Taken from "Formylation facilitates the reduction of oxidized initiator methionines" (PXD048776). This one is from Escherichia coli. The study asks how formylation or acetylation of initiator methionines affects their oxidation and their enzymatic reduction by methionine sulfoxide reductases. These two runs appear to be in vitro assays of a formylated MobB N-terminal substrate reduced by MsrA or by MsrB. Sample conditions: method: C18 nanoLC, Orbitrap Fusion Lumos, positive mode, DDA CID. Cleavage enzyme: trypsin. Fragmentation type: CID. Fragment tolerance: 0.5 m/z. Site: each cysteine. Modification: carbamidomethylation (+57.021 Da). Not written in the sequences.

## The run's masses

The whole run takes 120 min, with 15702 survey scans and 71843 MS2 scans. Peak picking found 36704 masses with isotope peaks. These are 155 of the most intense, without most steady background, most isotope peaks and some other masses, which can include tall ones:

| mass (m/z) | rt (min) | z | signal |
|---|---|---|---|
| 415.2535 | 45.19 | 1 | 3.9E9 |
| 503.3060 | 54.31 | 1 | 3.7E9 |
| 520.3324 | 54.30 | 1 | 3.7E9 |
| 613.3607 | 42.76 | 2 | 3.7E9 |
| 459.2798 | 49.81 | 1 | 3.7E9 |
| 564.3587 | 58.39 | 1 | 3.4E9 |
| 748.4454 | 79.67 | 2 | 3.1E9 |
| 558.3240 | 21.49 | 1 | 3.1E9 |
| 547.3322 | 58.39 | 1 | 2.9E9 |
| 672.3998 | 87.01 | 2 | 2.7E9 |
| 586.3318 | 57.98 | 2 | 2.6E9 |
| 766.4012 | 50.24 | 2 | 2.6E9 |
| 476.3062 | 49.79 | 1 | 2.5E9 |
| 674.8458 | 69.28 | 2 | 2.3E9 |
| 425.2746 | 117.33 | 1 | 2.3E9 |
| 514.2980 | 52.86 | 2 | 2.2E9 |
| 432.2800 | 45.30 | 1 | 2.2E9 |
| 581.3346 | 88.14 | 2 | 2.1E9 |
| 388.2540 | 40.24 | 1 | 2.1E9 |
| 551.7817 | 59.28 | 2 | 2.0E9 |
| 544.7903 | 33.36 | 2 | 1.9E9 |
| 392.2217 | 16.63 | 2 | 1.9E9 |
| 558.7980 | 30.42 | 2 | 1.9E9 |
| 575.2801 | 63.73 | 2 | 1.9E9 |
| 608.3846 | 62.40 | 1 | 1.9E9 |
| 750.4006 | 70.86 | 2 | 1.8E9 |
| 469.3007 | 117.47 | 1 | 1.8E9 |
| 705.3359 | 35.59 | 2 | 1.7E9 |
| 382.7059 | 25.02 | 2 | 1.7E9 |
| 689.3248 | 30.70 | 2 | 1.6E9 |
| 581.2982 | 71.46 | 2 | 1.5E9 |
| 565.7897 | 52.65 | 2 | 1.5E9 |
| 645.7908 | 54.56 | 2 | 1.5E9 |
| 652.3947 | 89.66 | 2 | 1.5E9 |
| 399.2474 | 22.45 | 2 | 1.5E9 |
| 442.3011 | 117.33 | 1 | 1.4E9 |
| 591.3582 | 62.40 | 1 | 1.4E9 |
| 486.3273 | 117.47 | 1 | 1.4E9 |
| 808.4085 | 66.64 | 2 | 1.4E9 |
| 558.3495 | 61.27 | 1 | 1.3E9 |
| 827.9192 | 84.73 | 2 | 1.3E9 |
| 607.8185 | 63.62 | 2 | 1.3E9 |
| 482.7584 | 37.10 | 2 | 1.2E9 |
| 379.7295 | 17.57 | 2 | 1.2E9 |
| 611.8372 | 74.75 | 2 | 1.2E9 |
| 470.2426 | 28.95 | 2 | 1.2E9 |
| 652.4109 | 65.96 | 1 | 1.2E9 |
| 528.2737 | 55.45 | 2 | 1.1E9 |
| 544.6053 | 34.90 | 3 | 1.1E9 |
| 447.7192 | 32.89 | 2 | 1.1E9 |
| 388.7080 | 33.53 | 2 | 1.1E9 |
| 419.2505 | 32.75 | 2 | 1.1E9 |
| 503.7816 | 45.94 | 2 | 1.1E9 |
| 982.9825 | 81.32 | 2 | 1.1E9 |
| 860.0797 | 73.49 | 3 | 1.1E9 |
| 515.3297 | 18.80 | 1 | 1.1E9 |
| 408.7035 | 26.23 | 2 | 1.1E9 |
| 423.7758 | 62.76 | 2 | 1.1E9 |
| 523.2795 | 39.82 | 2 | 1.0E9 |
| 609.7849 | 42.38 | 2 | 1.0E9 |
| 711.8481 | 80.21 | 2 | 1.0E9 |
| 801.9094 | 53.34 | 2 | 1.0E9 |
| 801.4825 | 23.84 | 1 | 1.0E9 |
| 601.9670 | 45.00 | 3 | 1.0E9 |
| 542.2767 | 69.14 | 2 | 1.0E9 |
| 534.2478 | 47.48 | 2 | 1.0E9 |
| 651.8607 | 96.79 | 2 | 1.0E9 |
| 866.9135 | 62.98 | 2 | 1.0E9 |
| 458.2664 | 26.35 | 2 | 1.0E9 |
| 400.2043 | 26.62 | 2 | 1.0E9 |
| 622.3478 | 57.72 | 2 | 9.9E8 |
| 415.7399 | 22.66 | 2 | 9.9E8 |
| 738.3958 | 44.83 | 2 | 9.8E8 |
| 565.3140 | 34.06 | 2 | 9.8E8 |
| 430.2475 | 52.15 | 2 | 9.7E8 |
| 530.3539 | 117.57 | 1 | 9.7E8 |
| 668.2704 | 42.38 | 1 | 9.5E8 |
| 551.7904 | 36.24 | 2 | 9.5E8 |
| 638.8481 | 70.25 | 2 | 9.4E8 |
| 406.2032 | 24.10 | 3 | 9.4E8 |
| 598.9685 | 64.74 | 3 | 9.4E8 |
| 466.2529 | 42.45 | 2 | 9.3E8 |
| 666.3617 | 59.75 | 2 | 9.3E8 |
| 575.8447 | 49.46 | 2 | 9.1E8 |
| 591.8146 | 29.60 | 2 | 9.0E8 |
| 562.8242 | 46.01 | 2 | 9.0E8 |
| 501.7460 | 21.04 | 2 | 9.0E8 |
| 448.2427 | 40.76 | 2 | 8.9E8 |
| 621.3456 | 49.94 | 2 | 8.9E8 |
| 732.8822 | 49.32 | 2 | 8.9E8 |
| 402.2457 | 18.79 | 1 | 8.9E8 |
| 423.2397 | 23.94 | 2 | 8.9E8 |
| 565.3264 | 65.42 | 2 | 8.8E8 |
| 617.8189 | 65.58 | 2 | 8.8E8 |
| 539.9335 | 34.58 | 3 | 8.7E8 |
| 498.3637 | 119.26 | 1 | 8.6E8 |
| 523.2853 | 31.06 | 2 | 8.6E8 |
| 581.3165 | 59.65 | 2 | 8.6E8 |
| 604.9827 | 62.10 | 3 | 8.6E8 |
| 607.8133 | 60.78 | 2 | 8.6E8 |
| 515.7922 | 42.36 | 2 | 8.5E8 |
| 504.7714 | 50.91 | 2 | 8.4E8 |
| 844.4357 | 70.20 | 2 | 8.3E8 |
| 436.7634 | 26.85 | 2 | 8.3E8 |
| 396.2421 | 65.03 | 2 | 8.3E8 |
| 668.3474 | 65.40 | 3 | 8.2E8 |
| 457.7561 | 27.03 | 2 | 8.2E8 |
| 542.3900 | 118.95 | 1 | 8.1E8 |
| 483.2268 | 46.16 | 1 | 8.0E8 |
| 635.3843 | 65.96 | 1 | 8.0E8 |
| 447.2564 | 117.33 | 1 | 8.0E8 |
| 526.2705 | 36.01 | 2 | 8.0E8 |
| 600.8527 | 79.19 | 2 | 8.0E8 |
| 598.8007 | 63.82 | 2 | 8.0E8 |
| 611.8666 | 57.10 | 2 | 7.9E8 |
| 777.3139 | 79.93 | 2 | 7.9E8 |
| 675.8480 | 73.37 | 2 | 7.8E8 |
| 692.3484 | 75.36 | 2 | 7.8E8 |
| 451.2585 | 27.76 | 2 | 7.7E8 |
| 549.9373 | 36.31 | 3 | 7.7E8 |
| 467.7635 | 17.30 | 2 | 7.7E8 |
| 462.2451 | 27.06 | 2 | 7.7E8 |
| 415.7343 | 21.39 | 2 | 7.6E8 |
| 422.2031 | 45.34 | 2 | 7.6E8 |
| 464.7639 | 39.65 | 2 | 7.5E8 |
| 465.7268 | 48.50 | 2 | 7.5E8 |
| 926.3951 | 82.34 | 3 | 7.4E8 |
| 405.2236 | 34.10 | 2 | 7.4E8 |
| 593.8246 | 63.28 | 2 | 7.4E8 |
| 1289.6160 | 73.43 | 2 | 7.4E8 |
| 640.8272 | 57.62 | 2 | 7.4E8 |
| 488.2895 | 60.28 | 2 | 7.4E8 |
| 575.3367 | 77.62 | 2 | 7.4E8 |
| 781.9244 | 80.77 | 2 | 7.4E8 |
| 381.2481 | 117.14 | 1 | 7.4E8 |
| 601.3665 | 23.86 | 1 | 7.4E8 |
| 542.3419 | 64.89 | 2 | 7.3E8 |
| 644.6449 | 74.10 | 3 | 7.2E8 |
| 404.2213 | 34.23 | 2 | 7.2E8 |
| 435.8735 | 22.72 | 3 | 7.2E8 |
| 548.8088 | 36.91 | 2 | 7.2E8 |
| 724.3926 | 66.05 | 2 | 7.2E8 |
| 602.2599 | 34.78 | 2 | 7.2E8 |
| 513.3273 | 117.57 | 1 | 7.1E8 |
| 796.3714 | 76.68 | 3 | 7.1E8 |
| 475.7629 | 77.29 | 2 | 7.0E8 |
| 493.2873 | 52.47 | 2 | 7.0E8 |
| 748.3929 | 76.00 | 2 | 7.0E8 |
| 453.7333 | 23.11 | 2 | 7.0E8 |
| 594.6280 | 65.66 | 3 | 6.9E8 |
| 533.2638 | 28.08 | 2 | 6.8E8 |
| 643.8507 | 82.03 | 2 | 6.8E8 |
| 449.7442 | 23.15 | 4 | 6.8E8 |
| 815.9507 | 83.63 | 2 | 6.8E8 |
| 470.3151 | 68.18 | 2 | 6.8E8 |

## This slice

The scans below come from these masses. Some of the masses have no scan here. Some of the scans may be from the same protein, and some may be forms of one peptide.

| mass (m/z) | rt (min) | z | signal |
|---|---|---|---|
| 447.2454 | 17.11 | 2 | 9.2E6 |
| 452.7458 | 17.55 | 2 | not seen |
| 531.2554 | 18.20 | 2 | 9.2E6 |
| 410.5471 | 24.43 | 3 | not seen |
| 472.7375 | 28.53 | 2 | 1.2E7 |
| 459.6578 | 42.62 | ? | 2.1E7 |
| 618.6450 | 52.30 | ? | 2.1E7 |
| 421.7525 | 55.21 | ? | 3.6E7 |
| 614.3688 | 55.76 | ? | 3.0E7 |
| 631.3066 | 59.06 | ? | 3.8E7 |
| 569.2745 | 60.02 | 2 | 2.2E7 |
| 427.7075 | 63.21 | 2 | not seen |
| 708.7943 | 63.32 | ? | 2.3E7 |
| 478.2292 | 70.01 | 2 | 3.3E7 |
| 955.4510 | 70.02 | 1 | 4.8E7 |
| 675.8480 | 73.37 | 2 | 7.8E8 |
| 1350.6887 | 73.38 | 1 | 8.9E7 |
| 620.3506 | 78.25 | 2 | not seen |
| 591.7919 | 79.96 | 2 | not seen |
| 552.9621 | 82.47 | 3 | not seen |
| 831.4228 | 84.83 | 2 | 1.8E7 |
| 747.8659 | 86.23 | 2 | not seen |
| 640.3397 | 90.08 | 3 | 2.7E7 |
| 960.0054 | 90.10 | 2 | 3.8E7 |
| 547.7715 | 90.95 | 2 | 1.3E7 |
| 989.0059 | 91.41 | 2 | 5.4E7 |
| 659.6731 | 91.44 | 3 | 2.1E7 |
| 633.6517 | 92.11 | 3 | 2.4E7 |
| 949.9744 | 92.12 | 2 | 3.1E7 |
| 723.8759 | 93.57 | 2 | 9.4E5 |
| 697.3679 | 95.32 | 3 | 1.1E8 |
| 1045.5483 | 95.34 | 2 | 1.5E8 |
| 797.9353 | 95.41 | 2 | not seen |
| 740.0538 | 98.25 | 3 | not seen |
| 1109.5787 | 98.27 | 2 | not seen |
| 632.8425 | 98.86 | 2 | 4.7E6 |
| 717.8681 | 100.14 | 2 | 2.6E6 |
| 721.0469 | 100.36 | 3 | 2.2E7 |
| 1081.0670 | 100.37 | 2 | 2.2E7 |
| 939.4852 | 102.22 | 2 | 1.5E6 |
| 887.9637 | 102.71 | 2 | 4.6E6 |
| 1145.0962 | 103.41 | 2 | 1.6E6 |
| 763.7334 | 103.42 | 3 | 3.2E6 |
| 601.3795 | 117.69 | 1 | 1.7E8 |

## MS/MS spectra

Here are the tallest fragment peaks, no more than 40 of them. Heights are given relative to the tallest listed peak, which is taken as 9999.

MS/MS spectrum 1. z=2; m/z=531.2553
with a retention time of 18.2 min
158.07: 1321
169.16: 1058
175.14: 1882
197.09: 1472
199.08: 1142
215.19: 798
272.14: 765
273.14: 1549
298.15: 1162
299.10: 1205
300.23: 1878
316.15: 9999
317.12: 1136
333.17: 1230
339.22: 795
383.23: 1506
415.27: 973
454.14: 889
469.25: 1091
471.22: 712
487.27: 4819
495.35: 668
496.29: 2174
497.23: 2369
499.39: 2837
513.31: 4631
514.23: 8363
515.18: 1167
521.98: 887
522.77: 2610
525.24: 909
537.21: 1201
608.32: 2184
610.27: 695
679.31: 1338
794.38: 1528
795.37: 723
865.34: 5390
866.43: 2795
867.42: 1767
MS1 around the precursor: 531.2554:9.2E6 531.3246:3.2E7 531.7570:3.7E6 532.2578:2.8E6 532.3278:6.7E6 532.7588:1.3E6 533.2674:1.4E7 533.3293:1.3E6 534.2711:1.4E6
Possible peptides: {"PVADAASM[Oxidation]QR": 0.99}
What each peak is:
  158.07 y1-NH3
  169.16 a2
  175.14 y1
  197.09 b2
  383.23 b4
  454.14 b5
  525.24 b6
  537.21 y4
  608.32 y5
  679.31 y6
  794.38 y7
  795.37 y7 isotope
  865.34 y8
  866.43 y8 isotope

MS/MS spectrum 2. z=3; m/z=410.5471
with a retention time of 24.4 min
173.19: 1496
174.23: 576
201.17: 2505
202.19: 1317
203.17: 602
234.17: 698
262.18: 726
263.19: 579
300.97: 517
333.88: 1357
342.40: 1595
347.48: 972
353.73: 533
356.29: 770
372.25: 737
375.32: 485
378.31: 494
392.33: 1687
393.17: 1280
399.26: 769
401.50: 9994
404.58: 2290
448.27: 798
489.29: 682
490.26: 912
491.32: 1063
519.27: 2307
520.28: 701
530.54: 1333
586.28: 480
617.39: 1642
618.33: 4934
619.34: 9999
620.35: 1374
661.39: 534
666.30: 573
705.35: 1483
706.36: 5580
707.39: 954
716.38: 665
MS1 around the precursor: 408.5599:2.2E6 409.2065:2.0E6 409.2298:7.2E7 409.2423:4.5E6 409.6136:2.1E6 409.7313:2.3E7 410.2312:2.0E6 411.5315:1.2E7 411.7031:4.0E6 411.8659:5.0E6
Possible peptides: {"AVHQQFGDTVK": 0.90}
What each peak is:
  333.88 y6^2+
  347.48 b6-H2O^2+ or y3
  356.29 b6^2+
  404.58 prec-H2O^3+
  519.27 y5
  520.28 y5 isotope
  530.54 y9^2+
  666.30 y6

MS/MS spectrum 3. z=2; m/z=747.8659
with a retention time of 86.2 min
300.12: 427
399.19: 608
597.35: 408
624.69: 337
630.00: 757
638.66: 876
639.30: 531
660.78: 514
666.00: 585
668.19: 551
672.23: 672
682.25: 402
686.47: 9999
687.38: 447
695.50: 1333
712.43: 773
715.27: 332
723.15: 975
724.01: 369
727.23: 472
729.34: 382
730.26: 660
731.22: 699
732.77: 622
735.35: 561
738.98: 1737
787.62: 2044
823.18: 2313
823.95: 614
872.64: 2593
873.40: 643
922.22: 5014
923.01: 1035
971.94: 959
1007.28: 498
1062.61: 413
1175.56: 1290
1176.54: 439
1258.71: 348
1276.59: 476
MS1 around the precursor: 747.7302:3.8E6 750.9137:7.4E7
Possible peptides: {"FCGAEGLNNVITLS": 0.90}
What each peak is:
  735.35 b7
  738.98 prec-H2O^2+
  1062.61 b10
  1175.56 b11
  1176.54 b11 isotope
  1258.71 b12-H2O
  1276.59 b12

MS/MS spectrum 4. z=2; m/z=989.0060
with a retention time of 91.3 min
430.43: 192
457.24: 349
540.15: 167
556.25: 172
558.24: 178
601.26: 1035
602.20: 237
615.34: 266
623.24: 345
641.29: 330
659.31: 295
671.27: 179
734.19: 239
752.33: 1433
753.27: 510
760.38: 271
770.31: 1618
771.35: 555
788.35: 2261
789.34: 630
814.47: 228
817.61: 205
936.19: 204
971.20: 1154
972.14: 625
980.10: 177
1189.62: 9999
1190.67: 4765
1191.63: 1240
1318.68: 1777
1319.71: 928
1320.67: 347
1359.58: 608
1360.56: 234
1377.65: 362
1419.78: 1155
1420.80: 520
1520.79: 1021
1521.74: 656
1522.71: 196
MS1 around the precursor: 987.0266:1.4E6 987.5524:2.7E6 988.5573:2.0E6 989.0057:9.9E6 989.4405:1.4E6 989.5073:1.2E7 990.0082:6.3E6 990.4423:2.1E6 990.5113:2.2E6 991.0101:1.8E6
Possible peptides: {"VDEITTEPDYEAALAVLK": 0.90}
What each peak is:
  430.43 y4
  457.24 b4
  558.24 b5
  641.29 b6-H2O
  659.31 b6
  752.33 y14-H2O^2+ or y14-NH3^2+
  760.38 a7
  770.31 b7-H2O
  788.35 b7
  789.34 b7 isotope
  814.47 y8
  817.61 y15^2+
  1189.62 y11
  1190.67 y11 isotope
  1318.68 y12
  1319.71 y12 isotope
  1419.78 y13
  1420.80 y13 isotope
  1520.79 y14
  1521.74 y14 isotope

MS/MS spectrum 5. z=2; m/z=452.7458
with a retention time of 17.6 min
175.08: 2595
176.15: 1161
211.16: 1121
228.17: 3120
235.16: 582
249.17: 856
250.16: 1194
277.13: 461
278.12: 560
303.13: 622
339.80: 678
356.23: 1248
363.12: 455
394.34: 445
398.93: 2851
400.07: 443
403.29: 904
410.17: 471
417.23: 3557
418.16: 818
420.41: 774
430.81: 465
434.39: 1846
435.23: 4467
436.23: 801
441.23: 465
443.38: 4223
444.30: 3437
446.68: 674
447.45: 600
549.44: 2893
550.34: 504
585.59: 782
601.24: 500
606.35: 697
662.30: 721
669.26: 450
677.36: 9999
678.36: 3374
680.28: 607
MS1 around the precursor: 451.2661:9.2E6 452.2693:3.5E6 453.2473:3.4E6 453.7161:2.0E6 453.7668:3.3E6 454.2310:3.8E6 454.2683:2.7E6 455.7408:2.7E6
Possible peptides: {"VQQVSTSR": 0.98}
What each peak is:
  175.08 y1
  211.16 b2-NH3
  228.17 b2
  356.23 b3
  363.12 y3
  403.29 y7^2+
  443.38 prec-H2O^2+
  549.44 y5
  550.34 y5 isotope
  677.36 y6
  678.36 y6 isotope

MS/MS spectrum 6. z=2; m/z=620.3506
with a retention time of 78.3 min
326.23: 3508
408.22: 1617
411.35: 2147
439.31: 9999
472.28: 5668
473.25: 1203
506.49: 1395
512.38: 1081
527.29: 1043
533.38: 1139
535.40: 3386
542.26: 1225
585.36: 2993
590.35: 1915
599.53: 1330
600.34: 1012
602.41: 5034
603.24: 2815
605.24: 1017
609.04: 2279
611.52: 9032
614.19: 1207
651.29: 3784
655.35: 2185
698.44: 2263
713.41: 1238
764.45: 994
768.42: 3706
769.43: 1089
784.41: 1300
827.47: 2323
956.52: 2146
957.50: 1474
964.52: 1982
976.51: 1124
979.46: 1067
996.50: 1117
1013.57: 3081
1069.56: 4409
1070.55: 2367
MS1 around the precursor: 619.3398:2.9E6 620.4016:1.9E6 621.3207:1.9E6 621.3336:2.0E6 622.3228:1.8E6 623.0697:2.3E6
Possible peptides: {"LDLNALNELPK": 0.99}
What each peak is:
  439.31 b4-NH3
  506.49 y9^2+
  527.29 b5
  611.52 prec-H2O^2+
  713.41 y6
  784.41 y7
  979.46 b9-NH3
  996.50 b9

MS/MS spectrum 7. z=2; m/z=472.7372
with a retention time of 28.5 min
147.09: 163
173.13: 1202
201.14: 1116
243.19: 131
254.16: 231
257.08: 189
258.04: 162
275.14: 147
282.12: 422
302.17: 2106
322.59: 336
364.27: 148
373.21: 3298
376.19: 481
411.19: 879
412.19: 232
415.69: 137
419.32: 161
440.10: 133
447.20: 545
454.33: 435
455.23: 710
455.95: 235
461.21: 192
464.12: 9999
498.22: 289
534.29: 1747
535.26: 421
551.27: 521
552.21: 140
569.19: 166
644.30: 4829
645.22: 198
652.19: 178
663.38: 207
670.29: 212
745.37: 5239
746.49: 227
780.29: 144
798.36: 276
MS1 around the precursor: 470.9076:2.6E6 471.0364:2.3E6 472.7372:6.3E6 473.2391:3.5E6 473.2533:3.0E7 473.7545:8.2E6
Possible peptides: {"[Gln->pyro-Glu]-QGIESATQK": 0.99}
What each peak is:
  147.09 y1
  254.16 a3
  275.14 y2
  282.12 b3
  376.19 y3
  411.19 b4
  412.19 b4 isotope
  447.20 y4
  464.12 prec-H2O^2+
  498.22 b5
  534.29 y5
  535.26 y5 isotope
  551.27 b6-H2O
  663.38 y6
  670.29 b7
  798.36 b8

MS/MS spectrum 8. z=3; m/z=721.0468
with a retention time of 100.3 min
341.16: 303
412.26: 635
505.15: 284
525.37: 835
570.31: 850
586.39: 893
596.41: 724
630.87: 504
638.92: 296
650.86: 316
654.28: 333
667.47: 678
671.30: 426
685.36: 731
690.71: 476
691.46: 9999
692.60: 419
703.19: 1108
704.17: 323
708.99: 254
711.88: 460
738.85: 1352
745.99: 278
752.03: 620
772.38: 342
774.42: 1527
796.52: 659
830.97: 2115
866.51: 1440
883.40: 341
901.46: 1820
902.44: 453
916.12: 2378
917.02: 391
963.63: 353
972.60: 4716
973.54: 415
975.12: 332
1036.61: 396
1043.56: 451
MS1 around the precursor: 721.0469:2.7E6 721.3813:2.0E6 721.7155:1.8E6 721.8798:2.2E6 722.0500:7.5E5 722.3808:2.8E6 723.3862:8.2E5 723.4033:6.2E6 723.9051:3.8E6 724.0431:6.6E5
Possible peptides: {"LVDEITTEPDYEAALAVLKA": 0.90}
What each peak is:
  412.26 y4-H2O
  570.31 b5
  596.41 y6-H2O
  630.87 y12^2+
  638.92 b11^2+
  667.47 y7-H2O
  671.30 b6
  685.36 y7
  703.19 b12^2+
  738.85 b13^2+
  745.99 y14^2+
  772.38 b7
  774.42 b14^2+
  796.52 y15^2+
  830.97 b15^2+
  866.51 b16^2+
  883.40 b8-H2O
  901.46 b8
  902.44 b8 isotope
  916.12 b17^2+
  972.60 b18^2+
  975.12 y18^2+
  1036.61 b19^2+

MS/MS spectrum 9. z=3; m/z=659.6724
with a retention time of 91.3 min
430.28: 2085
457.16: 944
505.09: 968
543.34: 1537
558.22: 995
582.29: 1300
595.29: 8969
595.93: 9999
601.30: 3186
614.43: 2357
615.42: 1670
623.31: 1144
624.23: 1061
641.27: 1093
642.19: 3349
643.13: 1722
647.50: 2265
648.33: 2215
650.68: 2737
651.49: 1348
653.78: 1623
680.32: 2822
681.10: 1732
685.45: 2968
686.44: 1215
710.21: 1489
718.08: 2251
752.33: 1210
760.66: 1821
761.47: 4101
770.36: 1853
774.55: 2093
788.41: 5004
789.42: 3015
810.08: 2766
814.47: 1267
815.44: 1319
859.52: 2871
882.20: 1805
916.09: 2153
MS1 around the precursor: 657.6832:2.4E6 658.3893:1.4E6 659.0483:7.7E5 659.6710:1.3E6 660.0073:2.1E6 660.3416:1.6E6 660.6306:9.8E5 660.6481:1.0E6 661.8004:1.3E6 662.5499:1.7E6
Same neutral mass as scan 4, at another charge and at about the same time. Shared peaks include that scan's b4, b5, b7, y4 and y8.
Possible peptides: {"VDEITTEPDYEAALAVLK": 0.99}
What each peak is:
  430.28 y4
  457.16 b4
  543.34 y5
  558.22 b5
  582.29 b10^2+
  595.29 y11^2+
  614.43 y6
  641.27 b6-H2O
  653.78 prec-H2O^3+
  685.45 y7
  686.44 y7 isotope
  718.08 b13^2+
  770.36 b7-H2O
  774.55 b14^2+
  788.41 b7
  789.42 b7 isotope
  810.08 b15^2+
  814.47 y8
  859.52 b16^2+
  882.20 y16^2+
  916.09 b17^2+

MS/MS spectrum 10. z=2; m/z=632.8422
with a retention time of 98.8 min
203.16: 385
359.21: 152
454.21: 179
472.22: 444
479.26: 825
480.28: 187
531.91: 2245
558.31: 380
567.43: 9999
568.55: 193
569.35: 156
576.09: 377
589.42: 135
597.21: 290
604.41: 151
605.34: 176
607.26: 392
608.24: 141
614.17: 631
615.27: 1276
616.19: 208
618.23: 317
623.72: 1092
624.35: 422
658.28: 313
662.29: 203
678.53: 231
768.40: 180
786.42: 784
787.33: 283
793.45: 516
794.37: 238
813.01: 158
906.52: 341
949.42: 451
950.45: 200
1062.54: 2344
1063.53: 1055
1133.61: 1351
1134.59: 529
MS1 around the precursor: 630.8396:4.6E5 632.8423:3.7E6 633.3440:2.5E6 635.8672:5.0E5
Possible peptides: {"TSGLLGEQYLAL": 0.99}
What each peak is:
  203.16 y2
  359.21 b4
  472.22 b5
  479.26 y4
  480.28 y4 isotope
  607.26 y5
  608.24 y5 isotope
  623.72 prec-H2O^2+
  658.28 b7
  768.40 b8-H2O
  786.42 b8
  787.33 b8 isotope
  793.45 y7
  794.37 y7 isotope
  906.52 y8
  949.42 b9
  950.45 b9 isotope
  1062.54 b10
  1063.53 b10 isotope
  1133.61 b11
  1134.59 b11 isotope

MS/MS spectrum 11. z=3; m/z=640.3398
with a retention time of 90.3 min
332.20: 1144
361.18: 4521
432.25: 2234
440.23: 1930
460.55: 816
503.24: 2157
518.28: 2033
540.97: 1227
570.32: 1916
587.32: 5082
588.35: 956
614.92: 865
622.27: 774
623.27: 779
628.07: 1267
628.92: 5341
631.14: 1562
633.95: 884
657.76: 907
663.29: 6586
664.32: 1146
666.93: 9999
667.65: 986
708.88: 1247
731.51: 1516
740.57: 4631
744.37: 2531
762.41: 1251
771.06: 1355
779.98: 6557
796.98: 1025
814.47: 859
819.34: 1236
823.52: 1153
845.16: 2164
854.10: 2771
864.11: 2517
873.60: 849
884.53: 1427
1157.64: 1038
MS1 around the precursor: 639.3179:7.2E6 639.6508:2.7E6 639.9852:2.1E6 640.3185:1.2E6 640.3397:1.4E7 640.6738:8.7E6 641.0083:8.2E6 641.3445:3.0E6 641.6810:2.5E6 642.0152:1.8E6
Possible peptides: {"VLNIFPSIDTGVCAASVR": 0.99}
What each peak is:
  332.20 y6^2+
  361.18 y3
  432.25 y4
  440.23 b4
  460.55 y9^2+
  503.24 y5
  518.28 y10^2+
  570.32 b5-NH3 or b11-H2O^2+
  587.32 b5
  588.35 b5 isotope
  628.92 b12^2+
  657.76 y13-H2O^2+
  663.29 y6
  664.32 y6 isotope
  666.93 y13^2+
  708.88 b13^2+
  731.51 y14-H2O^2+
  740.57 y14^2+
  744.37 b14^2+ or y7-H2O
  762.41 y7
  771.06 b15-H2O^2+
  779.98 b15^2+
  796.98 y15^2+
  814.47 b16-H2O^2+
  819.34 y8
  823.52 b16^2+
  854.10 y16^2+
  864.11 b17-H2O^2+
  884.53 b8
  1157.64 b11

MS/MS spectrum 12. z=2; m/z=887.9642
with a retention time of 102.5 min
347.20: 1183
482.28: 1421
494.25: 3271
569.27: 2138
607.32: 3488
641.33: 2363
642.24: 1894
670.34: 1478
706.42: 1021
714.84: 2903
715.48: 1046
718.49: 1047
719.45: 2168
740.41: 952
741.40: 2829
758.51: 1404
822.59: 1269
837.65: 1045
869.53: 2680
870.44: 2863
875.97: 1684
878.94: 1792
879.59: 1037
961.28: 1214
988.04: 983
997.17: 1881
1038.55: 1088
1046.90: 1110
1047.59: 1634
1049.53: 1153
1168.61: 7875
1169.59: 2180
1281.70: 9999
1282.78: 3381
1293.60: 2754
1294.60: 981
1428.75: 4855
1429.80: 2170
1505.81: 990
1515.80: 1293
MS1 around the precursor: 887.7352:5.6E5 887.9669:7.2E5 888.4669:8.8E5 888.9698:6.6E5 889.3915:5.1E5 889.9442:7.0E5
Possible peptides: {"AVVVIDENDNVIFSQL": 0.99}
What each peak is:
  347.20 y3
  482.28 b5
  494.25 y4
  569.27 a6
  607.32 y5
  706.42 y6
  878.94 prec-H2O^2+
  1049.53 y9
  1168.61 b11
  1169.59 b11 isotope
  1281.70 b12
  1282.78 b12 isotope
  1293.60 y11
  1294.60 y11 isotope
  1428.75 b13
  1429.80 b13 isotope
  1505.81 y13
  1515.80 b14

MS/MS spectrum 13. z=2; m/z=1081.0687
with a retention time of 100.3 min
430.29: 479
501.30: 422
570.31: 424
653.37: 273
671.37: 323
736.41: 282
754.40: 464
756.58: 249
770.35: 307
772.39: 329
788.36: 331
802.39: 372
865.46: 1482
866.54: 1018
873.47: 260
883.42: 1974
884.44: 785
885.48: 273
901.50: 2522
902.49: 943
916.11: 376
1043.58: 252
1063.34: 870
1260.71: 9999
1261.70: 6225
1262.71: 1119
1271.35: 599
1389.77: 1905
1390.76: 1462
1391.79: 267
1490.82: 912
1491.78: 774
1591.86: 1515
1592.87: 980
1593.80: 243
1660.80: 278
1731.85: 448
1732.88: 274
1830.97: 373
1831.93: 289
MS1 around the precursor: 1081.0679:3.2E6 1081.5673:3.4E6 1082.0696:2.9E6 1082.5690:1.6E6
Same neutral mass as scan 8, in a different charge state and at about the same time. Shared peaks include scan 8's b5, b6, b7 and b8.
Possible peptides: {"LVDEITTEPDYEAALAVLKA": 0.90}
What each peak is:
  430.29 y4
  501.30 y5
  570.31 b5
  653.37 b6-H2O
  671.37 b6
  754.40 b7-H2O
  756.58 y8
  772.39 b7
  873.47 a8
  883.42 b8-H2O
  901.50 b8
  902.49 b8 isotope
  1260.71 y12
  1261.70 y12 isotope
  1389.77 y13
  1390.76 y13 isotope
  1490.82 y14
  1491.78 y14 isotope
  1591.86 y15
  1592.87 y15 isotope
  1660.80 b15
  1731.85 b16
  1732.88 b16 isotope
  1830.97 b17
  1831.93 b17 isotope

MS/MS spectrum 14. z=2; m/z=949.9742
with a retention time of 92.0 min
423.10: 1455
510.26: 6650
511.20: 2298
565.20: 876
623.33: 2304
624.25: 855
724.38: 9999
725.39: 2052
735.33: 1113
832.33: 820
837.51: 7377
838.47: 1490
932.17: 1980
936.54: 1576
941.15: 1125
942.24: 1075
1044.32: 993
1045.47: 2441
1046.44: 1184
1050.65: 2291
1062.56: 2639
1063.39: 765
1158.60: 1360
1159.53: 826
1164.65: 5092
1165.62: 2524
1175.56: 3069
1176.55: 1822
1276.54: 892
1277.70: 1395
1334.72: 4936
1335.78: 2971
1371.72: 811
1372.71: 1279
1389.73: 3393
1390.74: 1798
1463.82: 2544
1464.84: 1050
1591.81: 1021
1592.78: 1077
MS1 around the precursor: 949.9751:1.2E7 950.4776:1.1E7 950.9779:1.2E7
Compared with scan 3, this peptide measures about 404.22 Da heavier. Recurring here: that scan's b7, b10, b11 and b12.
Possible peptides: {"FCGAEGLNNVITLSTFR": 0.99}
What each peak is:
  423.10 y3
  510.26 y4
  511.20 y4 isotope
  565.20 b5
  623.33 y5
  624.25 y5 isotope
  724.38 y6
  725.39 y6 isotope
  735.33 b7
  832.33 b8-NH3
  837.51 y7
  838.47 y7 isotope
  936.54 y8
  941.15 prec-H2O^2+
  1045.47 b10-NH3
  1046.44 b10-NH3 isotope
  1050.65 y9
  1062.56 b10
  1063.39 b10 isotope
  1158.60 b11-NH3
  1159.53 b11-NH3 isotope
  1164.65 y10
  1165.62 y10 isotope
  1175.56 b11
  1176.55 b11 isotope
  1276.54 b12
  1277.70 y11
  1334.72 y12
  1335.78 y12 isotope
  1371.72 b13-H2O
  1372.71 b13-NH3
  1389.73 b13
  1390.74 b13 isotope
  1463.82 y13
  1464.84 y13 isotope
  1591.81 y15
  1592.78 y15 isotope

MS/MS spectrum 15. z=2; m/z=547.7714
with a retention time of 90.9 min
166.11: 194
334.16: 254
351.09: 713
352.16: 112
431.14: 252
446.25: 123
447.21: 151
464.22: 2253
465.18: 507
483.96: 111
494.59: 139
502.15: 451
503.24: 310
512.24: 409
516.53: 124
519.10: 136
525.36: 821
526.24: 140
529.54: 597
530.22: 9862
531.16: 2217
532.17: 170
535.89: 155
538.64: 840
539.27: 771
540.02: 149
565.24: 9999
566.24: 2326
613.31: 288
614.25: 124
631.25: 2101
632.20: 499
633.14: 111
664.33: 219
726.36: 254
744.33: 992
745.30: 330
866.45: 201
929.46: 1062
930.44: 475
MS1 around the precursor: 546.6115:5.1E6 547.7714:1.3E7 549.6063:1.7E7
Possible peptides: {"DLSDVTLGQF": 0.99}
What each peak is:
  334.16 y3-NH3
  351.09 y3
  352.16 y3 isotope
  431.14 b4
  446.25 y4-H2O
  464.22 y4
  465.18 y4 isotope
  502.15 a5
  512.24 b5-H2O
  530.22 b5
  531.16 b5 isotope
  538.64 prec-H2O^2+
  565.24 y5
  566.24 y5 isotope
  613.31 b6-H2O
  631.25 b6
  632.20 b6 isotope
  664.33 y6
  726.36 b7-H2O
  744.33 b7
  745.30 b7 isotope
  866.45 y8
  929.46 b9
  930.44 b9 isotope

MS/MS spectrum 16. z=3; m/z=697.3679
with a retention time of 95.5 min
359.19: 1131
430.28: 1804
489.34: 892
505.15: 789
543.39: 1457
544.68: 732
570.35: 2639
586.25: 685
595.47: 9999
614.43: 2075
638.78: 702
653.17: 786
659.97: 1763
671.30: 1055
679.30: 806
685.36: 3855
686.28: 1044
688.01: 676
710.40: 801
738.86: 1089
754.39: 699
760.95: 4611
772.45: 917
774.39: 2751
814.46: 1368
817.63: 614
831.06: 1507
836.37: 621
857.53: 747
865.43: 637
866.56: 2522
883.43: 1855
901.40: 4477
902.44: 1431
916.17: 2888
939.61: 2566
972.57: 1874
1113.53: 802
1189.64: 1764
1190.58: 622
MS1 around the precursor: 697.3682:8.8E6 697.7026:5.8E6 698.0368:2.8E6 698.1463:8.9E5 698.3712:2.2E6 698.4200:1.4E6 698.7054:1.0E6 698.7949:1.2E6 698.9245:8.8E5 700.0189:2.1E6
Relative to scan 8, the neutral mass is about 71.04 Da lighter. Shared peaks include scan 8's b8, b11^2+, b13^2+, b14^2+, b15^2+, b16^2+, b17^2+ and b18^2+. Shifted by that mass, divided by the ion's charge: that scan's y7 to 614.43 (y6 here), y12^2+ to 595.47 (y11^2+ here), y14^2+ to 710.40 (y13^2+ here), y15^2+ to 760.95 (y14^2+ here), y18^2+ to 939.61 (y17^2+ here).
Possible peptides: {"LVDEITTEPDYEAALAVLK": 0.99}
What each peak is:
  359.19 y3
  430.28 y4
  489.34 y9^2+
  543.39 y5
  570.35 b5
  586.25 y11-H2O^2+
  595.47 y11^2+
  614.43 y6
  638.78 b11^2+
  659.97 y12^2+
  671.30 b6
  685.36 y7
  686.28 y7 isotope
  710.40 y13^2+
  738.86 b13^2+
  754.39 b7-H2O
  760.95 y14^2+
  772.45 b7
  774.39 b14^2+
  814.46 y8
  817.63 y15^2+
  831.06 b15^2+
  857.53 b16-H2O^2+
  866.56 b16^2+
  883.43 b8-H2O
  901.40 b8
  902.44 b8 isotope
  916.17 b17^2+
  939.61 y17^2+
  972.57 b18^2+
  1113.53 b10
  1189.64 y11
  1190.58 y11 isotope

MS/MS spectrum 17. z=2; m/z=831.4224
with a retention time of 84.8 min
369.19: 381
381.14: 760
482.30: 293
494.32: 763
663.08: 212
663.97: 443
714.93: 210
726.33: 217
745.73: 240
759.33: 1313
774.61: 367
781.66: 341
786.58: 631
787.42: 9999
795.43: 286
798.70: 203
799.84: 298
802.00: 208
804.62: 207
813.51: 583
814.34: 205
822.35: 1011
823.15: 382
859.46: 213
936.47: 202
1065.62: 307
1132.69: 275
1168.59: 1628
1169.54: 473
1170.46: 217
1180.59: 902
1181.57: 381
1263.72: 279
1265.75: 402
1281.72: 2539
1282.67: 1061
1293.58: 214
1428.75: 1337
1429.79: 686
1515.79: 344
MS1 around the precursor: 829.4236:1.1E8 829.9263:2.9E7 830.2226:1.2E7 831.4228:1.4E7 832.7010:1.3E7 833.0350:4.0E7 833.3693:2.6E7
Against scan 12, the neutral mass is about 113.08 Da lighter. Shared peaks include scan 12's b5, b11, b12, b13 and b14. Shifted by that mass: scan 12's y4 to 381.14 (y3 here), y5 to 494.32 (y4 here), y9 to 936.47 (y8 here), y11 to 1180.59 (y10 here).
Possible peptides: {"AVVVIDENDNVIFSQ": 0.99}
What each peak is:
  369.19 b4
  381.14 y3
  482.30 b5
  494.32 y4
  726.33 b7
  936.47 y8
  1065.62 y9
  1168.59 b11
  1169.54 b11 isotope
  1180.59 y10
  1181.57 y10 isotope
  1263.72 b12-H2O
  1281.72 b12
  1282.67 b12 isotope
  1293.58 y11
  1428.75 b13
  1429.79 b13 isotope
  1515.79 b14

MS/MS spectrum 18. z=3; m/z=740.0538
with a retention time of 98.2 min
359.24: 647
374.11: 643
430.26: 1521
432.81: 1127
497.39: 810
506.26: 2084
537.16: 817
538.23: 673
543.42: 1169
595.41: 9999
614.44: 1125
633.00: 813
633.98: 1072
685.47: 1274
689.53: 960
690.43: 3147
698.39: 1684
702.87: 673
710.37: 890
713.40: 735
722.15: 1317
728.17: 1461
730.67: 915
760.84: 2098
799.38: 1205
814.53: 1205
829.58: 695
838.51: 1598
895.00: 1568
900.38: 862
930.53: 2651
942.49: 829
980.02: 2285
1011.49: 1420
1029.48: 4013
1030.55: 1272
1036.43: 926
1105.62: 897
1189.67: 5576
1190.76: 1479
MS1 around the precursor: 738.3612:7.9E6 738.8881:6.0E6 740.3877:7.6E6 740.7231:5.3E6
Relative to scan 16, the neutral mass is about 128.06 Da heavier. Recurring here: scan 16's y5, y6, y7, y8, y11, y11^2+, y13^2+ and y14^2+. Shifted by that mass, divided by the ion's charge: scan 16's b5 to 698.39 (b6 here), b6 to 799.38 (b7 here), b7 to 900.38 (b8 here), b8 to 1029.48 (b9 here), b11^2+ to 702.87 (b12^2+ here).
Possible peptides: {"QLVDEITTEPDYEAALAVLK": 0.99}
What each peak is:
  359.24 y3
  430.26 y4
  543.42 y5
  595.41 y11^2+
  614.44 y6
  685.47 y7
  698.39 b6
  702.87 b12^2+
  710.37 y13^2+
  760.84 y14^2+
  799.38 b7
  814.53 y8
  829.58 b15-H2O^2+
  838.51 b15^2+
  895.00 b16^2+
  900.38 b8
  930.53 b17^2+ or y17-H2O^2+
  980.02 b18^2+ or y18-H2O^2+
  1011.49 b9-H2O
  1029.48 b9
  1030.55 b9 isotope
  1036.43 b19^2+ or y19-H2O^2+
  1189.67 y11
  1190.76 y11 isotope

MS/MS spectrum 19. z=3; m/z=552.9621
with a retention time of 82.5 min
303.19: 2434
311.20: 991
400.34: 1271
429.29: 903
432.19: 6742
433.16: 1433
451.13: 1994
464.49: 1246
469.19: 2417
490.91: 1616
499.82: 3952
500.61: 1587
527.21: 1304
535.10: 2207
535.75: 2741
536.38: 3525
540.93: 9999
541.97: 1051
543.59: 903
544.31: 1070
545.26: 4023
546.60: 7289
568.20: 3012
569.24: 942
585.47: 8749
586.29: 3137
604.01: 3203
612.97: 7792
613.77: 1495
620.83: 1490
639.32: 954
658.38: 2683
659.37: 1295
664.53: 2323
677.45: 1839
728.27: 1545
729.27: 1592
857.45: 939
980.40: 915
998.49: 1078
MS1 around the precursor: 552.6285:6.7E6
Possible peptides: {"EAQSAVAAAQALLEQR with an M+1 precursor": 0.90}
What each peak is:
  303.19 y2
  311.20 b3-H2O
  400.34 b9^2+
  429.29 y7^2+
  432.19 y3
  433.16 y3 isotope
  469.19 b5-H2O
  490.91 b11-H2O^2+
  499.82 b11^2+
  535.75 y10^2+
  545.26 y4
  546.60 prec-H2O^3+
  568.20 b6-H2O
  585.47 y11^2+
  604.01 b13-H2O^2+
  612.97 b13^2+
  620.83 y12^2+
  639.32 b7-H2O
  658.38 y5
  659.37 y5 isotope
  664.53 y13^2+
  677.45 b14^2+
  728.27 b8 or y14^2+
  729.27 y6
  857.45 y7
  998.49 b11

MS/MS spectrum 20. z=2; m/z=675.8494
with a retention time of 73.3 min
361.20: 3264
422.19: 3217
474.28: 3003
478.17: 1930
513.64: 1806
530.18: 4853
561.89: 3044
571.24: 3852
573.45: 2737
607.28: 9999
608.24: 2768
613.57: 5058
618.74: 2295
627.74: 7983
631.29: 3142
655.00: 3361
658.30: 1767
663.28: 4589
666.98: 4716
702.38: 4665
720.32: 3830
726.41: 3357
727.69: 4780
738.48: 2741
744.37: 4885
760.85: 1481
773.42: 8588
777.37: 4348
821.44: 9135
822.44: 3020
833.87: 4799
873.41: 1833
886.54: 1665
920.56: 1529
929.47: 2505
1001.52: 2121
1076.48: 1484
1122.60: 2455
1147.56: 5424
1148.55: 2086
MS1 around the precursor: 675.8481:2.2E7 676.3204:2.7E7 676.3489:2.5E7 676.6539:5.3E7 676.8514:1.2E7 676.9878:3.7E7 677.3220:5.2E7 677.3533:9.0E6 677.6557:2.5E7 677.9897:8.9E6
Against scan 15, the neutral mass is about 256.16 Da heavier. The peaks in common include scan 15's b5, b6, b7 and b9. Moved by the same mass: scan 15's y3 to 607.28 (y6 here), y4 to 720.32 (y7 here), y5 to 821.44 (y8 here), y6 to 920.56 (y9 here), y8 to 1122.60 (y11 here).
Possible peptides: {"DLSDVTLGQFAGK": 0.99}
What each peak is:
  361.20 y7^2+
  422.19 y4
  530.18 b5
  561.89 y11^2+
  607.28 y6
  608.24 y6 isotope
  631.29 b6
  666.98 prec-H2O^2+
  720.32 y7
  744.37 b7
  821.44 y8
  822.44 y8 isotope
  920.56 y9
  929.47 b9
  1076.48 b10
  1122.60 y11
  1147.56 b11
  1148.55 b11 isotope

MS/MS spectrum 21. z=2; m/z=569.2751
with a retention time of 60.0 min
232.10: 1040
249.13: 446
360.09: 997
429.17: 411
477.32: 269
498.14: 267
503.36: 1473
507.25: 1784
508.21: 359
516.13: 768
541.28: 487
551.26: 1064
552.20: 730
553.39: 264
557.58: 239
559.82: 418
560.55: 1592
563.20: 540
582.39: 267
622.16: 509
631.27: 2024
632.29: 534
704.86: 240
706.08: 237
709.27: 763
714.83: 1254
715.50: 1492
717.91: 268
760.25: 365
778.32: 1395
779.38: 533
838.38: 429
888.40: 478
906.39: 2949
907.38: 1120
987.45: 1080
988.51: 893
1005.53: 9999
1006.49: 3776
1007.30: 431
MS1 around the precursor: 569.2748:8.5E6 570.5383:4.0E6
Possible peptides: {"VLSESDFQVN": 0.99}
What each peak is:
  232.10 y2
  360.09 y3
  429.17 b4
  498.14 b5-H2O
  507.25 y4
  508.21 y4 isotope
  516.13 b5
  560.55 prec-H2O^2+
  622.16 y5
  631.27 b6
  632.29 b6 isotope
  709.27 y6
  760.25 b7-H2O
  778.32 b7
  779.38 b7 isotope
  838.38 y7
  888.40 b8-H2O
  906.39 b8
  987.45 b9-H2O
  1005.53 b9
  1006.49 b9 isotope

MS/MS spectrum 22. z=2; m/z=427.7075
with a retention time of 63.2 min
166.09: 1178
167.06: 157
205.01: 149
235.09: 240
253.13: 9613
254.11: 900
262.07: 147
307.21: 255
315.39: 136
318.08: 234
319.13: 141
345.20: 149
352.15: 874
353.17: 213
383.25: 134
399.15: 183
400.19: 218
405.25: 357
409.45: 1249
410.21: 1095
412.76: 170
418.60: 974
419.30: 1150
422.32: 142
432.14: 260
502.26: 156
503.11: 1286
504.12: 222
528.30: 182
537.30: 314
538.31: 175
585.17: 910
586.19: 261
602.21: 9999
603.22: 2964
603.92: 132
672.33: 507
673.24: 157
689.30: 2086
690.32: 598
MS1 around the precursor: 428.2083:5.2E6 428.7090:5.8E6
Possible peptides: {"GM[Oxidation]INAVSF": 0.99}
What each peak is:
  166.09 y1
  235.09 y2-H2O
  253.13 y2
  318.08 b3
  352.15 y3
  353.17 y3 isotope
  405.25 y4-H2O
  418.60 prec-H2O^2+
  432.14 b4
  503.11 b5
  504.12 b5 isotope
  537.30 y5
  585.17 b6-NH3
  586.19 b6-NH3 isotope
  602.21 b6
  603.22 b6 isotope
  672.33 b7-NH3
  673.24 b7-NH3 isotope
  689.30 b7
  690.32 b7 isotope

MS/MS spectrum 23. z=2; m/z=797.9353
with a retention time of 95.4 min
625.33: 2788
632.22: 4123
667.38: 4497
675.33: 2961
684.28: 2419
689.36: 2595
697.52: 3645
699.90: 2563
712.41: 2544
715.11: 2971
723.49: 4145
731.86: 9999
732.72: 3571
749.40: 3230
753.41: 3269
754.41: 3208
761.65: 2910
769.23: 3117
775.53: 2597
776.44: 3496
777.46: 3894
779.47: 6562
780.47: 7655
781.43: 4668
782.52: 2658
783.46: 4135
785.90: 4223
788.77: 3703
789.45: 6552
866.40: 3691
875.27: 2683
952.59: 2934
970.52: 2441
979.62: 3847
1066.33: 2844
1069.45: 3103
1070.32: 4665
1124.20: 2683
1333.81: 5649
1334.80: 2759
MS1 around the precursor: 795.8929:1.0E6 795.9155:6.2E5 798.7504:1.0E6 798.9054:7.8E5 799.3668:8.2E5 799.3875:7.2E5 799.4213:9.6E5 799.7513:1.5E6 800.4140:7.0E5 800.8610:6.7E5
Possible peptides: {"AM[Oxidation]LNGILLQHLLEN": 0.99}
What each peak is:
  625.33 y5
  689.36 y12^2+
  712.41 b7-NH3
  753.41 y6
  788.77 prec-H2O^2+
  866.40 y7
  952.59 b9-H2O
  970.52 b9
  979.62 y8
  1333.81 b12
  1334.80 b12 isotope

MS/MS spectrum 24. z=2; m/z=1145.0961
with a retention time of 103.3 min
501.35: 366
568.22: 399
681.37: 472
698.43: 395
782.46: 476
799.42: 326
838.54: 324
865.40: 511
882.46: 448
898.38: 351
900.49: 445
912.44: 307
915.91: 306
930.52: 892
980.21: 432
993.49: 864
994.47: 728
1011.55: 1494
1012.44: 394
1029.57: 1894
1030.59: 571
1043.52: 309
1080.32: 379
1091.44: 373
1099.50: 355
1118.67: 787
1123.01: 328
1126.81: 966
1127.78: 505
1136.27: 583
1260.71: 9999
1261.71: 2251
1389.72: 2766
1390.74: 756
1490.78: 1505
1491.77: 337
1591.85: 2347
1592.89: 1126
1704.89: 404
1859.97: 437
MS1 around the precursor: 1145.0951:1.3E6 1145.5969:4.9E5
Compared with scan 18, this peptide measures about 71.04 Da heavier. Shared peaks include scan 18's b6, b7, b8 and b9. Shifted by that mass: that scan's y4 to 501.35 (y5 here), y11 to 1260.71 (y12 here).
Possible peptides: {"QLVDEITTEPDYEAALAVLKA": 0.90}
What each peak is:
  501.35 y5
  568.22 b5-NH3
  681.37 b6-NH3
  698.43 b6
  782.46 b7-NH3
  799.42 b7
  882.46 b8-H2O
  900.49 b8
  1011.55 b9-H2O
  1029.57 b9
  1136.27 prec-H2O^2+
  1260.71 y12
  1261.71 y12 isotope
  1389.72 y13
  1390.74 y13 isotope
  1490.78 y14
  1491.77 y14 isotope
  1591.85 y15
  1592.89 y15 isotope
  1704.89 y16
  1859.97 b17

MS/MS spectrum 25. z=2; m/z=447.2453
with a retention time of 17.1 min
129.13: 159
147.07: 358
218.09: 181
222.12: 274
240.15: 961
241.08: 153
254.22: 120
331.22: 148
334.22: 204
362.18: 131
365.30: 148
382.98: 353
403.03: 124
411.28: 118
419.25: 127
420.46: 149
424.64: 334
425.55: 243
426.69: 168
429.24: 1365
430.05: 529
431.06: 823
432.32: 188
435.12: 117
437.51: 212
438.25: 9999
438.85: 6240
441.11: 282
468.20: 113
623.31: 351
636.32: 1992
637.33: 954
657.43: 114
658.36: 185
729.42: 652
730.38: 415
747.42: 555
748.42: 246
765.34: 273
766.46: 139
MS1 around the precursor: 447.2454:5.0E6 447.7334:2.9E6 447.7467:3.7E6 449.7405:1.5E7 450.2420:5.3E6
Possible peptides: {"EKPAHLAQ": 0.99}
What each peak is:
  147.07 y1
  240.15 b2-H2O
  382.98 y7^2+
  438.25 prec-H2O^2+
  636.32 y6
  637.33 y6 isotope
  729.42 b7-H2O

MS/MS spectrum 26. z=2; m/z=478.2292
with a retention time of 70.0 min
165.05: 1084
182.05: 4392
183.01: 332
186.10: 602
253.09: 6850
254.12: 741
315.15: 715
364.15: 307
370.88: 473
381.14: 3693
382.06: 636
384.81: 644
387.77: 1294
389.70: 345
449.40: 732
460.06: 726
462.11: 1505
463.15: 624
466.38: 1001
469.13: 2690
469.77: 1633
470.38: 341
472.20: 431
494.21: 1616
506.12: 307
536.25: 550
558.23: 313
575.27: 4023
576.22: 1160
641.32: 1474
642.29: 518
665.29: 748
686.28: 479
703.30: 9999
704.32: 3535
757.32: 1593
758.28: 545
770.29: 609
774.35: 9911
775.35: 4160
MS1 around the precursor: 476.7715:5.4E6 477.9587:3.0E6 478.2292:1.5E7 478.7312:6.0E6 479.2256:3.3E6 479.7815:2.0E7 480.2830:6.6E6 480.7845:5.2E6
Possible peptides: {"NAEFLQAY": 0.99}
What each peak is:
  165.05 y1-NH3
  182.05 y1
  186.10 b2
  253.09 y2
  315.15 b3
  364.15 y3-NH3
  381.14 y3
  382.06 y3 isotope
  462.11 b4
  463.15 b4 isotope
  469.13 prec-H2O^2+
  494.21 y4
  558.23 b5-NH3
  575.27 b5
  576.22 b5 isotope
  641.32 y5
  642.29 y5 isotope
  686.28 b6-NH3
  703.30 b6
  704.32 b6 isotope
  757.32 b7-NH3
  758.28 b7-NH3 isotope
  770.29 y6
  774.35 b7
  775.35 b7 isotope

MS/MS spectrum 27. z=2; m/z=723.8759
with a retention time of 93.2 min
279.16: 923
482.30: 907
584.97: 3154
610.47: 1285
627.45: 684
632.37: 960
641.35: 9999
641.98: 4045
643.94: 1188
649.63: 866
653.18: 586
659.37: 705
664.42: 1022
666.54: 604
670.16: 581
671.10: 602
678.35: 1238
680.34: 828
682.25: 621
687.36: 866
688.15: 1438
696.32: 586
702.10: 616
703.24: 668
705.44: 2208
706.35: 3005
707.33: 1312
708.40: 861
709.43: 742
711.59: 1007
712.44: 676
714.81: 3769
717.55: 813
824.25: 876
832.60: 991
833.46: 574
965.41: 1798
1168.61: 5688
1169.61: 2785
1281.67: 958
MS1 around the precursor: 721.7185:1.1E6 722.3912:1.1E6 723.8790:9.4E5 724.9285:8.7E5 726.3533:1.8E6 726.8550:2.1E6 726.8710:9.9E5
Compared with scan 17, this peptide measures about 215.09 Da lighter. Shared peaks include that scan's b5, b11 and b12. Moved by the same mass: that scan's y4 to 279.16 (y2 here), y10 to 965.41 (y8 here).
Possible peptides: {"AVVVIDENDNVIF": 0.80}
What each peak is:
  279.16 y2
  482.30 b5
  703.24 y6-H2O
  714.81 prec-H2O^2+
  965.41 y8
  1168.61 b11
  1169.61 b11 isotope
  1281.67 b12

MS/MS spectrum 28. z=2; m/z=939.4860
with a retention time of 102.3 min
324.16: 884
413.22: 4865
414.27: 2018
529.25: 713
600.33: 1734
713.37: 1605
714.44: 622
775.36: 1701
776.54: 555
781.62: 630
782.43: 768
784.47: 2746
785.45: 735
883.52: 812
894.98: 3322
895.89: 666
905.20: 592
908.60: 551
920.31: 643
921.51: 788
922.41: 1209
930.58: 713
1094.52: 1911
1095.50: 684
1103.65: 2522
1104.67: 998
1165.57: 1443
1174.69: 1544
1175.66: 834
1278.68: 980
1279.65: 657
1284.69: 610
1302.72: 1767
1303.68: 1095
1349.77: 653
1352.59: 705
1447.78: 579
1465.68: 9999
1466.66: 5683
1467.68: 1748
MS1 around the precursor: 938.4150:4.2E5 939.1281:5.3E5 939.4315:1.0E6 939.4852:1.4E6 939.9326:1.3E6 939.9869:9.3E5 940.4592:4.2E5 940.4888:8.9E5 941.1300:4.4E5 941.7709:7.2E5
Possible peptides: {"N[Deamidated]AEFLQAYGVAIADGPLK": 0.90}
What each peak is:
  414.27 y4
  529.25 y5
  600.33 y6
  713.37 y7
  714.44 y7 isotope
  775.36 b7
  776.54 b7 isotope
  782.43 y15^2+
  784.47 y8
  785.45 y8 isotope
  883.52 y9
  920.31 b8-H2O
  921.51 b8-NH3
  930.58 prec-H2O^2+
  1094.52 b10
  1095.50 b10 isotope
  1103.65 y11
  1104.67 y11 isotope
  1165.57 b11
  1174.69 y12
  1175.66 y12 isotope
  1278.68 b12
  1279.65 b12 isotope
  1284.69 y13-H2O
  1302.72 y13
  1303.68 y13 isotope
  1349.77 b13
  1447.78 b14-NH3

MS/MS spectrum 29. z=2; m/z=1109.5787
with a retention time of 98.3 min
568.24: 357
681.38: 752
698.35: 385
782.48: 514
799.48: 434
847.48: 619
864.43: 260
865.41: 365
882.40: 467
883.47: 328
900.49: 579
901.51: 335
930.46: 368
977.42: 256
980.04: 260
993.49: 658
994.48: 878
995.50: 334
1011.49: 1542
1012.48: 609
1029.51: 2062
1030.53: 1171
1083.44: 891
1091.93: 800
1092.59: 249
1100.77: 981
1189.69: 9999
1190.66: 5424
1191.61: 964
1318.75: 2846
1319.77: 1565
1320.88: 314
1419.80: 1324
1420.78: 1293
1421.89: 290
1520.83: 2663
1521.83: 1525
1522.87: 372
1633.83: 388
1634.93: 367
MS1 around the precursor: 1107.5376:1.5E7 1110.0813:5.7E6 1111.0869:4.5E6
The same neutral mass as scan 18, at another charge and at about the same time. Recurring here: scan 18's b6, b7, b8, b9 and y11.
Possible peptides: {"QLVDEITTEPDYEAALAVLK": 0.90}
What each peak is:
  568.24 b5-NH3
  681.38 b6-NH3
  698.35 b6
  782.48 b7-NH3
  799.48 b7
  882.40 b8-H2O
  900.49 b8
  901.51 b8 isotope
  1011.49 b9-H2O
  1029.51 b9
  1030.53 b9 isotope
  1092.59 y10
  1100.77 prec-H2O^2+
  1189.69 y11
  1190.66 y11 isotope
  1318.75 y12
  1319.77 y12 isotope
  1419.80 y13
  1420.78 y13 isotope
  1520.83 y14
  1521.83 y14 isotope
  1633.83 y15
  1634.93 y15 isotope

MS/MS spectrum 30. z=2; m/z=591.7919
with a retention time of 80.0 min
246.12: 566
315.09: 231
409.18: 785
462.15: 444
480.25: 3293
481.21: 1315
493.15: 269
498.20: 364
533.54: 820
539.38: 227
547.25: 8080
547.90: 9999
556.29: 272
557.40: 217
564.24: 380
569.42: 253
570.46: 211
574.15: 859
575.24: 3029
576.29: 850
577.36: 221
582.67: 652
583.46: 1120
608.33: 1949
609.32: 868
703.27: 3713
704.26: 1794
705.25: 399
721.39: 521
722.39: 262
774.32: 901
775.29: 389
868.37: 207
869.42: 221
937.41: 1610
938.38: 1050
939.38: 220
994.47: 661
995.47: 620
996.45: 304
Compared with scan 26, the neutral mass is about 227.13 Da heavier. Recurring here: that scan's b3, b4, b5, b6 and b7. Shifted by that mass: that scan's y1 to 409.18 (y4 here), y2 to 480.25 (y5 here), y3 to 608.33 (y6 here), y4 to 721.39 (y7 here), y5 to 868.37 (y8 here).
Possible peptides: {"NAEFLQAYGVA": 0.99}
What each peak is:
  246.12 y3
  315.09 b3
  409.18 y4
  462.15 b4
  480.25 y5
  481.21 y5 isotope
  575.24 b5
  576.29 b5 isotope
  608.33 y6
  609.32 y6 isotope
  703.27 b6
  704.26 b6 isotope
  721.39 y7
  722.39 y7 isotope
  774.32 b7
  775.29 b7 isotope
  868.37 y8
  937.41 b8
  938.38 b8 isotope
  994.47 b9

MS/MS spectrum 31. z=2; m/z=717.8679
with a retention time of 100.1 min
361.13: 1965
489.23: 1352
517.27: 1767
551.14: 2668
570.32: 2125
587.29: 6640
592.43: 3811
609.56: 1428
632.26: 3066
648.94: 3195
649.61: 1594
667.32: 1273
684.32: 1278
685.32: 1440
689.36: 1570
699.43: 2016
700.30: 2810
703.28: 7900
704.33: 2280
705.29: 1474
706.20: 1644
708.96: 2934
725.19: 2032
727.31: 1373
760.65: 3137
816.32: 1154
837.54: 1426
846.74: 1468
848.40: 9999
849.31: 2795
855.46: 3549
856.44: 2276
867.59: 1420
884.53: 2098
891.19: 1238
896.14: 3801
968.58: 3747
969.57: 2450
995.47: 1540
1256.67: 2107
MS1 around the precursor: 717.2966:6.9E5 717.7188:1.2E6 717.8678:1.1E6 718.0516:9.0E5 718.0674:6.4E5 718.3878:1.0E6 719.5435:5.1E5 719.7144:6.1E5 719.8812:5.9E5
Possible peptides: {"VLNIFPSIDTGVC": 0.90}
What each peak is:
  551.14 y5
  570.32 b5-NH3
  587.29 b5
  667.32 b6-NH3
  684.32 b6
  708.96 prec-H2O^2+
  848.40 y8
  849.31 y8 isotope
  884.53 b8
  995.47 y9
  1256.67 b12

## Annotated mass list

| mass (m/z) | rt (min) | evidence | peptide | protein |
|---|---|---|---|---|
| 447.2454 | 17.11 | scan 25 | EKPAHLAQ | yeaD |
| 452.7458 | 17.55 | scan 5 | VQQVSTSR | ftsI |
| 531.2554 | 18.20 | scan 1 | PVADAASM[Oxidation]QR | bamC |
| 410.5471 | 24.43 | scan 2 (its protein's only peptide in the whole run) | AVHQQFGDTVK | wecF (rests on one peptide) |
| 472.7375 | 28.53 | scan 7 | [Gln->pyro-Glu]-QGIESATQK | yajQ |
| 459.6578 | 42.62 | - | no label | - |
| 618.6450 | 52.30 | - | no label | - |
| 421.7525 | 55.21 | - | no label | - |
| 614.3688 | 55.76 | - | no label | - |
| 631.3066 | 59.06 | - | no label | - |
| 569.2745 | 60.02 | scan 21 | VLSESDFQVN | yajQ |
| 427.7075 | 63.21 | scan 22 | GM[Oxidation]INAVSF | rpmD |
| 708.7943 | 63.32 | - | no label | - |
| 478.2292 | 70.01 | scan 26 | NAEFLQAY | tpx |
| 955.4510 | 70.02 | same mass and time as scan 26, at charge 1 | NAEFLQAY | tpx |
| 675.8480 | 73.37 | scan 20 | DLSDVTLGQFAGK | tpx |
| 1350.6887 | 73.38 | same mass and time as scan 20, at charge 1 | DLSDVTLGQFAGK | tpx |
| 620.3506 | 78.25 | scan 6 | LDLNALNELPK | cysH |
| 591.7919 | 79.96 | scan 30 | NAEFLQAYGVA | tpx |
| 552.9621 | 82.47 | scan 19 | EAQSAVAAAQALLEQR with an M+1 precursor | yhiI |
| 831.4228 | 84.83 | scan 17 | AVVVIDENDNVIFSQ | tpx |
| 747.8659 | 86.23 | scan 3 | FCGAEGLNNVITLS | tpx |
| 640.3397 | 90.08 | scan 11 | VLNIFPSIDTGVCAASVR | tpx |
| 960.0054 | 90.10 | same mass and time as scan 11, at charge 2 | VLNIFPSIDTGVCAASVR | tpx |
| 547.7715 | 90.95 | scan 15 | DLSDVTLGQF | tpx |
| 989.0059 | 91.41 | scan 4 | VDEITTEPDYEAALAVLK | tpx |
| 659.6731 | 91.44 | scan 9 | VDEITTEPDYEAALAVLK | tpx |
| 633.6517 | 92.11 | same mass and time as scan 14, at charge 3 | FCGAEGLNNVITLSTFR | tpx |
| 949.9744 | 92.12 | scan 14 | FCGAEGLNNVITLSTFR | tpx |
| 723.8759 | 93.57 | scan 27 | AVVVIDENDNVIF (uncertain) | tpx, if the peptide is right |
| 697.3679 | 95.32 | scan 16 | LVDEITTEPDYEAALAVLK | tpx |
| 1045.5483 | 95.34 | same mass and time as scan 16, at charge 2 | LVDEITTEPDYEAALAVLK | tpx |
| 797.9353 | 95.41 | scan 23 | AM[Oxidation]LNGILLQHLLEN | nagC |
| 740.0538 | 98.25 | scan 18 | QLVDEITTEPDYEAALAVLK | tpx |
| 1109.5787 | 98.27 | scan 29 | QLVDEITTEPDYEAALAVLK | tpx |
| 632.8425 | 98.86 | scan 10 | TSGLLGEQYLAL | mlaD |
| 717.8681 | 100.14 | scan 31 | VLNIFPSIDTGVC | tpx |
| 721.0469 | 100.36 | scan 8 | LVDEITTEPDYEAALAVLKA | tpx |
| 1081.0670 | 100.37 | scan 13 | LVDEITTEPDYEAALAVLKA | tpx |
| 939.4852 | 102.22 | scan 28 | N[Deamidated]AEFLQAYGVAIADGPLK | tpx |
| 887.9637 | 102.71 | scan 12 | AVVVIDENDNVIFSQL | tpx |
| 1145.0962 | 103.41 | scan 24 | QLVDEITTEPDYEAALAVLKA | tpx |
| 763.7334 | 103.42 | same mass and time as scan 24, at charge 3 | QLVDEITTEPDYEAALAVLKA | tpx |
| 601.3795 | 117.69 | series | probably an ethoxylated polymer, in a series with steps of C2H4O | - |

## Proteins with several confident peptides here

- Scans 3, 4, 8, 9, 11, 12, 13, 14, 15, 16, 17, 18, 20, 24, 26, 28, 29, 30 and 31: 16 peptides of Thiol peroxidase (tpx, P0A864). These scans cover residues 34-46, 49-66, 94-128 and 134-168 of its 168 residues. Scan 27 may belong here too.
- Scans 7 and 21: 2 peptides of Nucleotide-binding protein YajQ (yajQ, P0A8E9). These scans cover residues 50-59 and 100-108 of its 163 residues.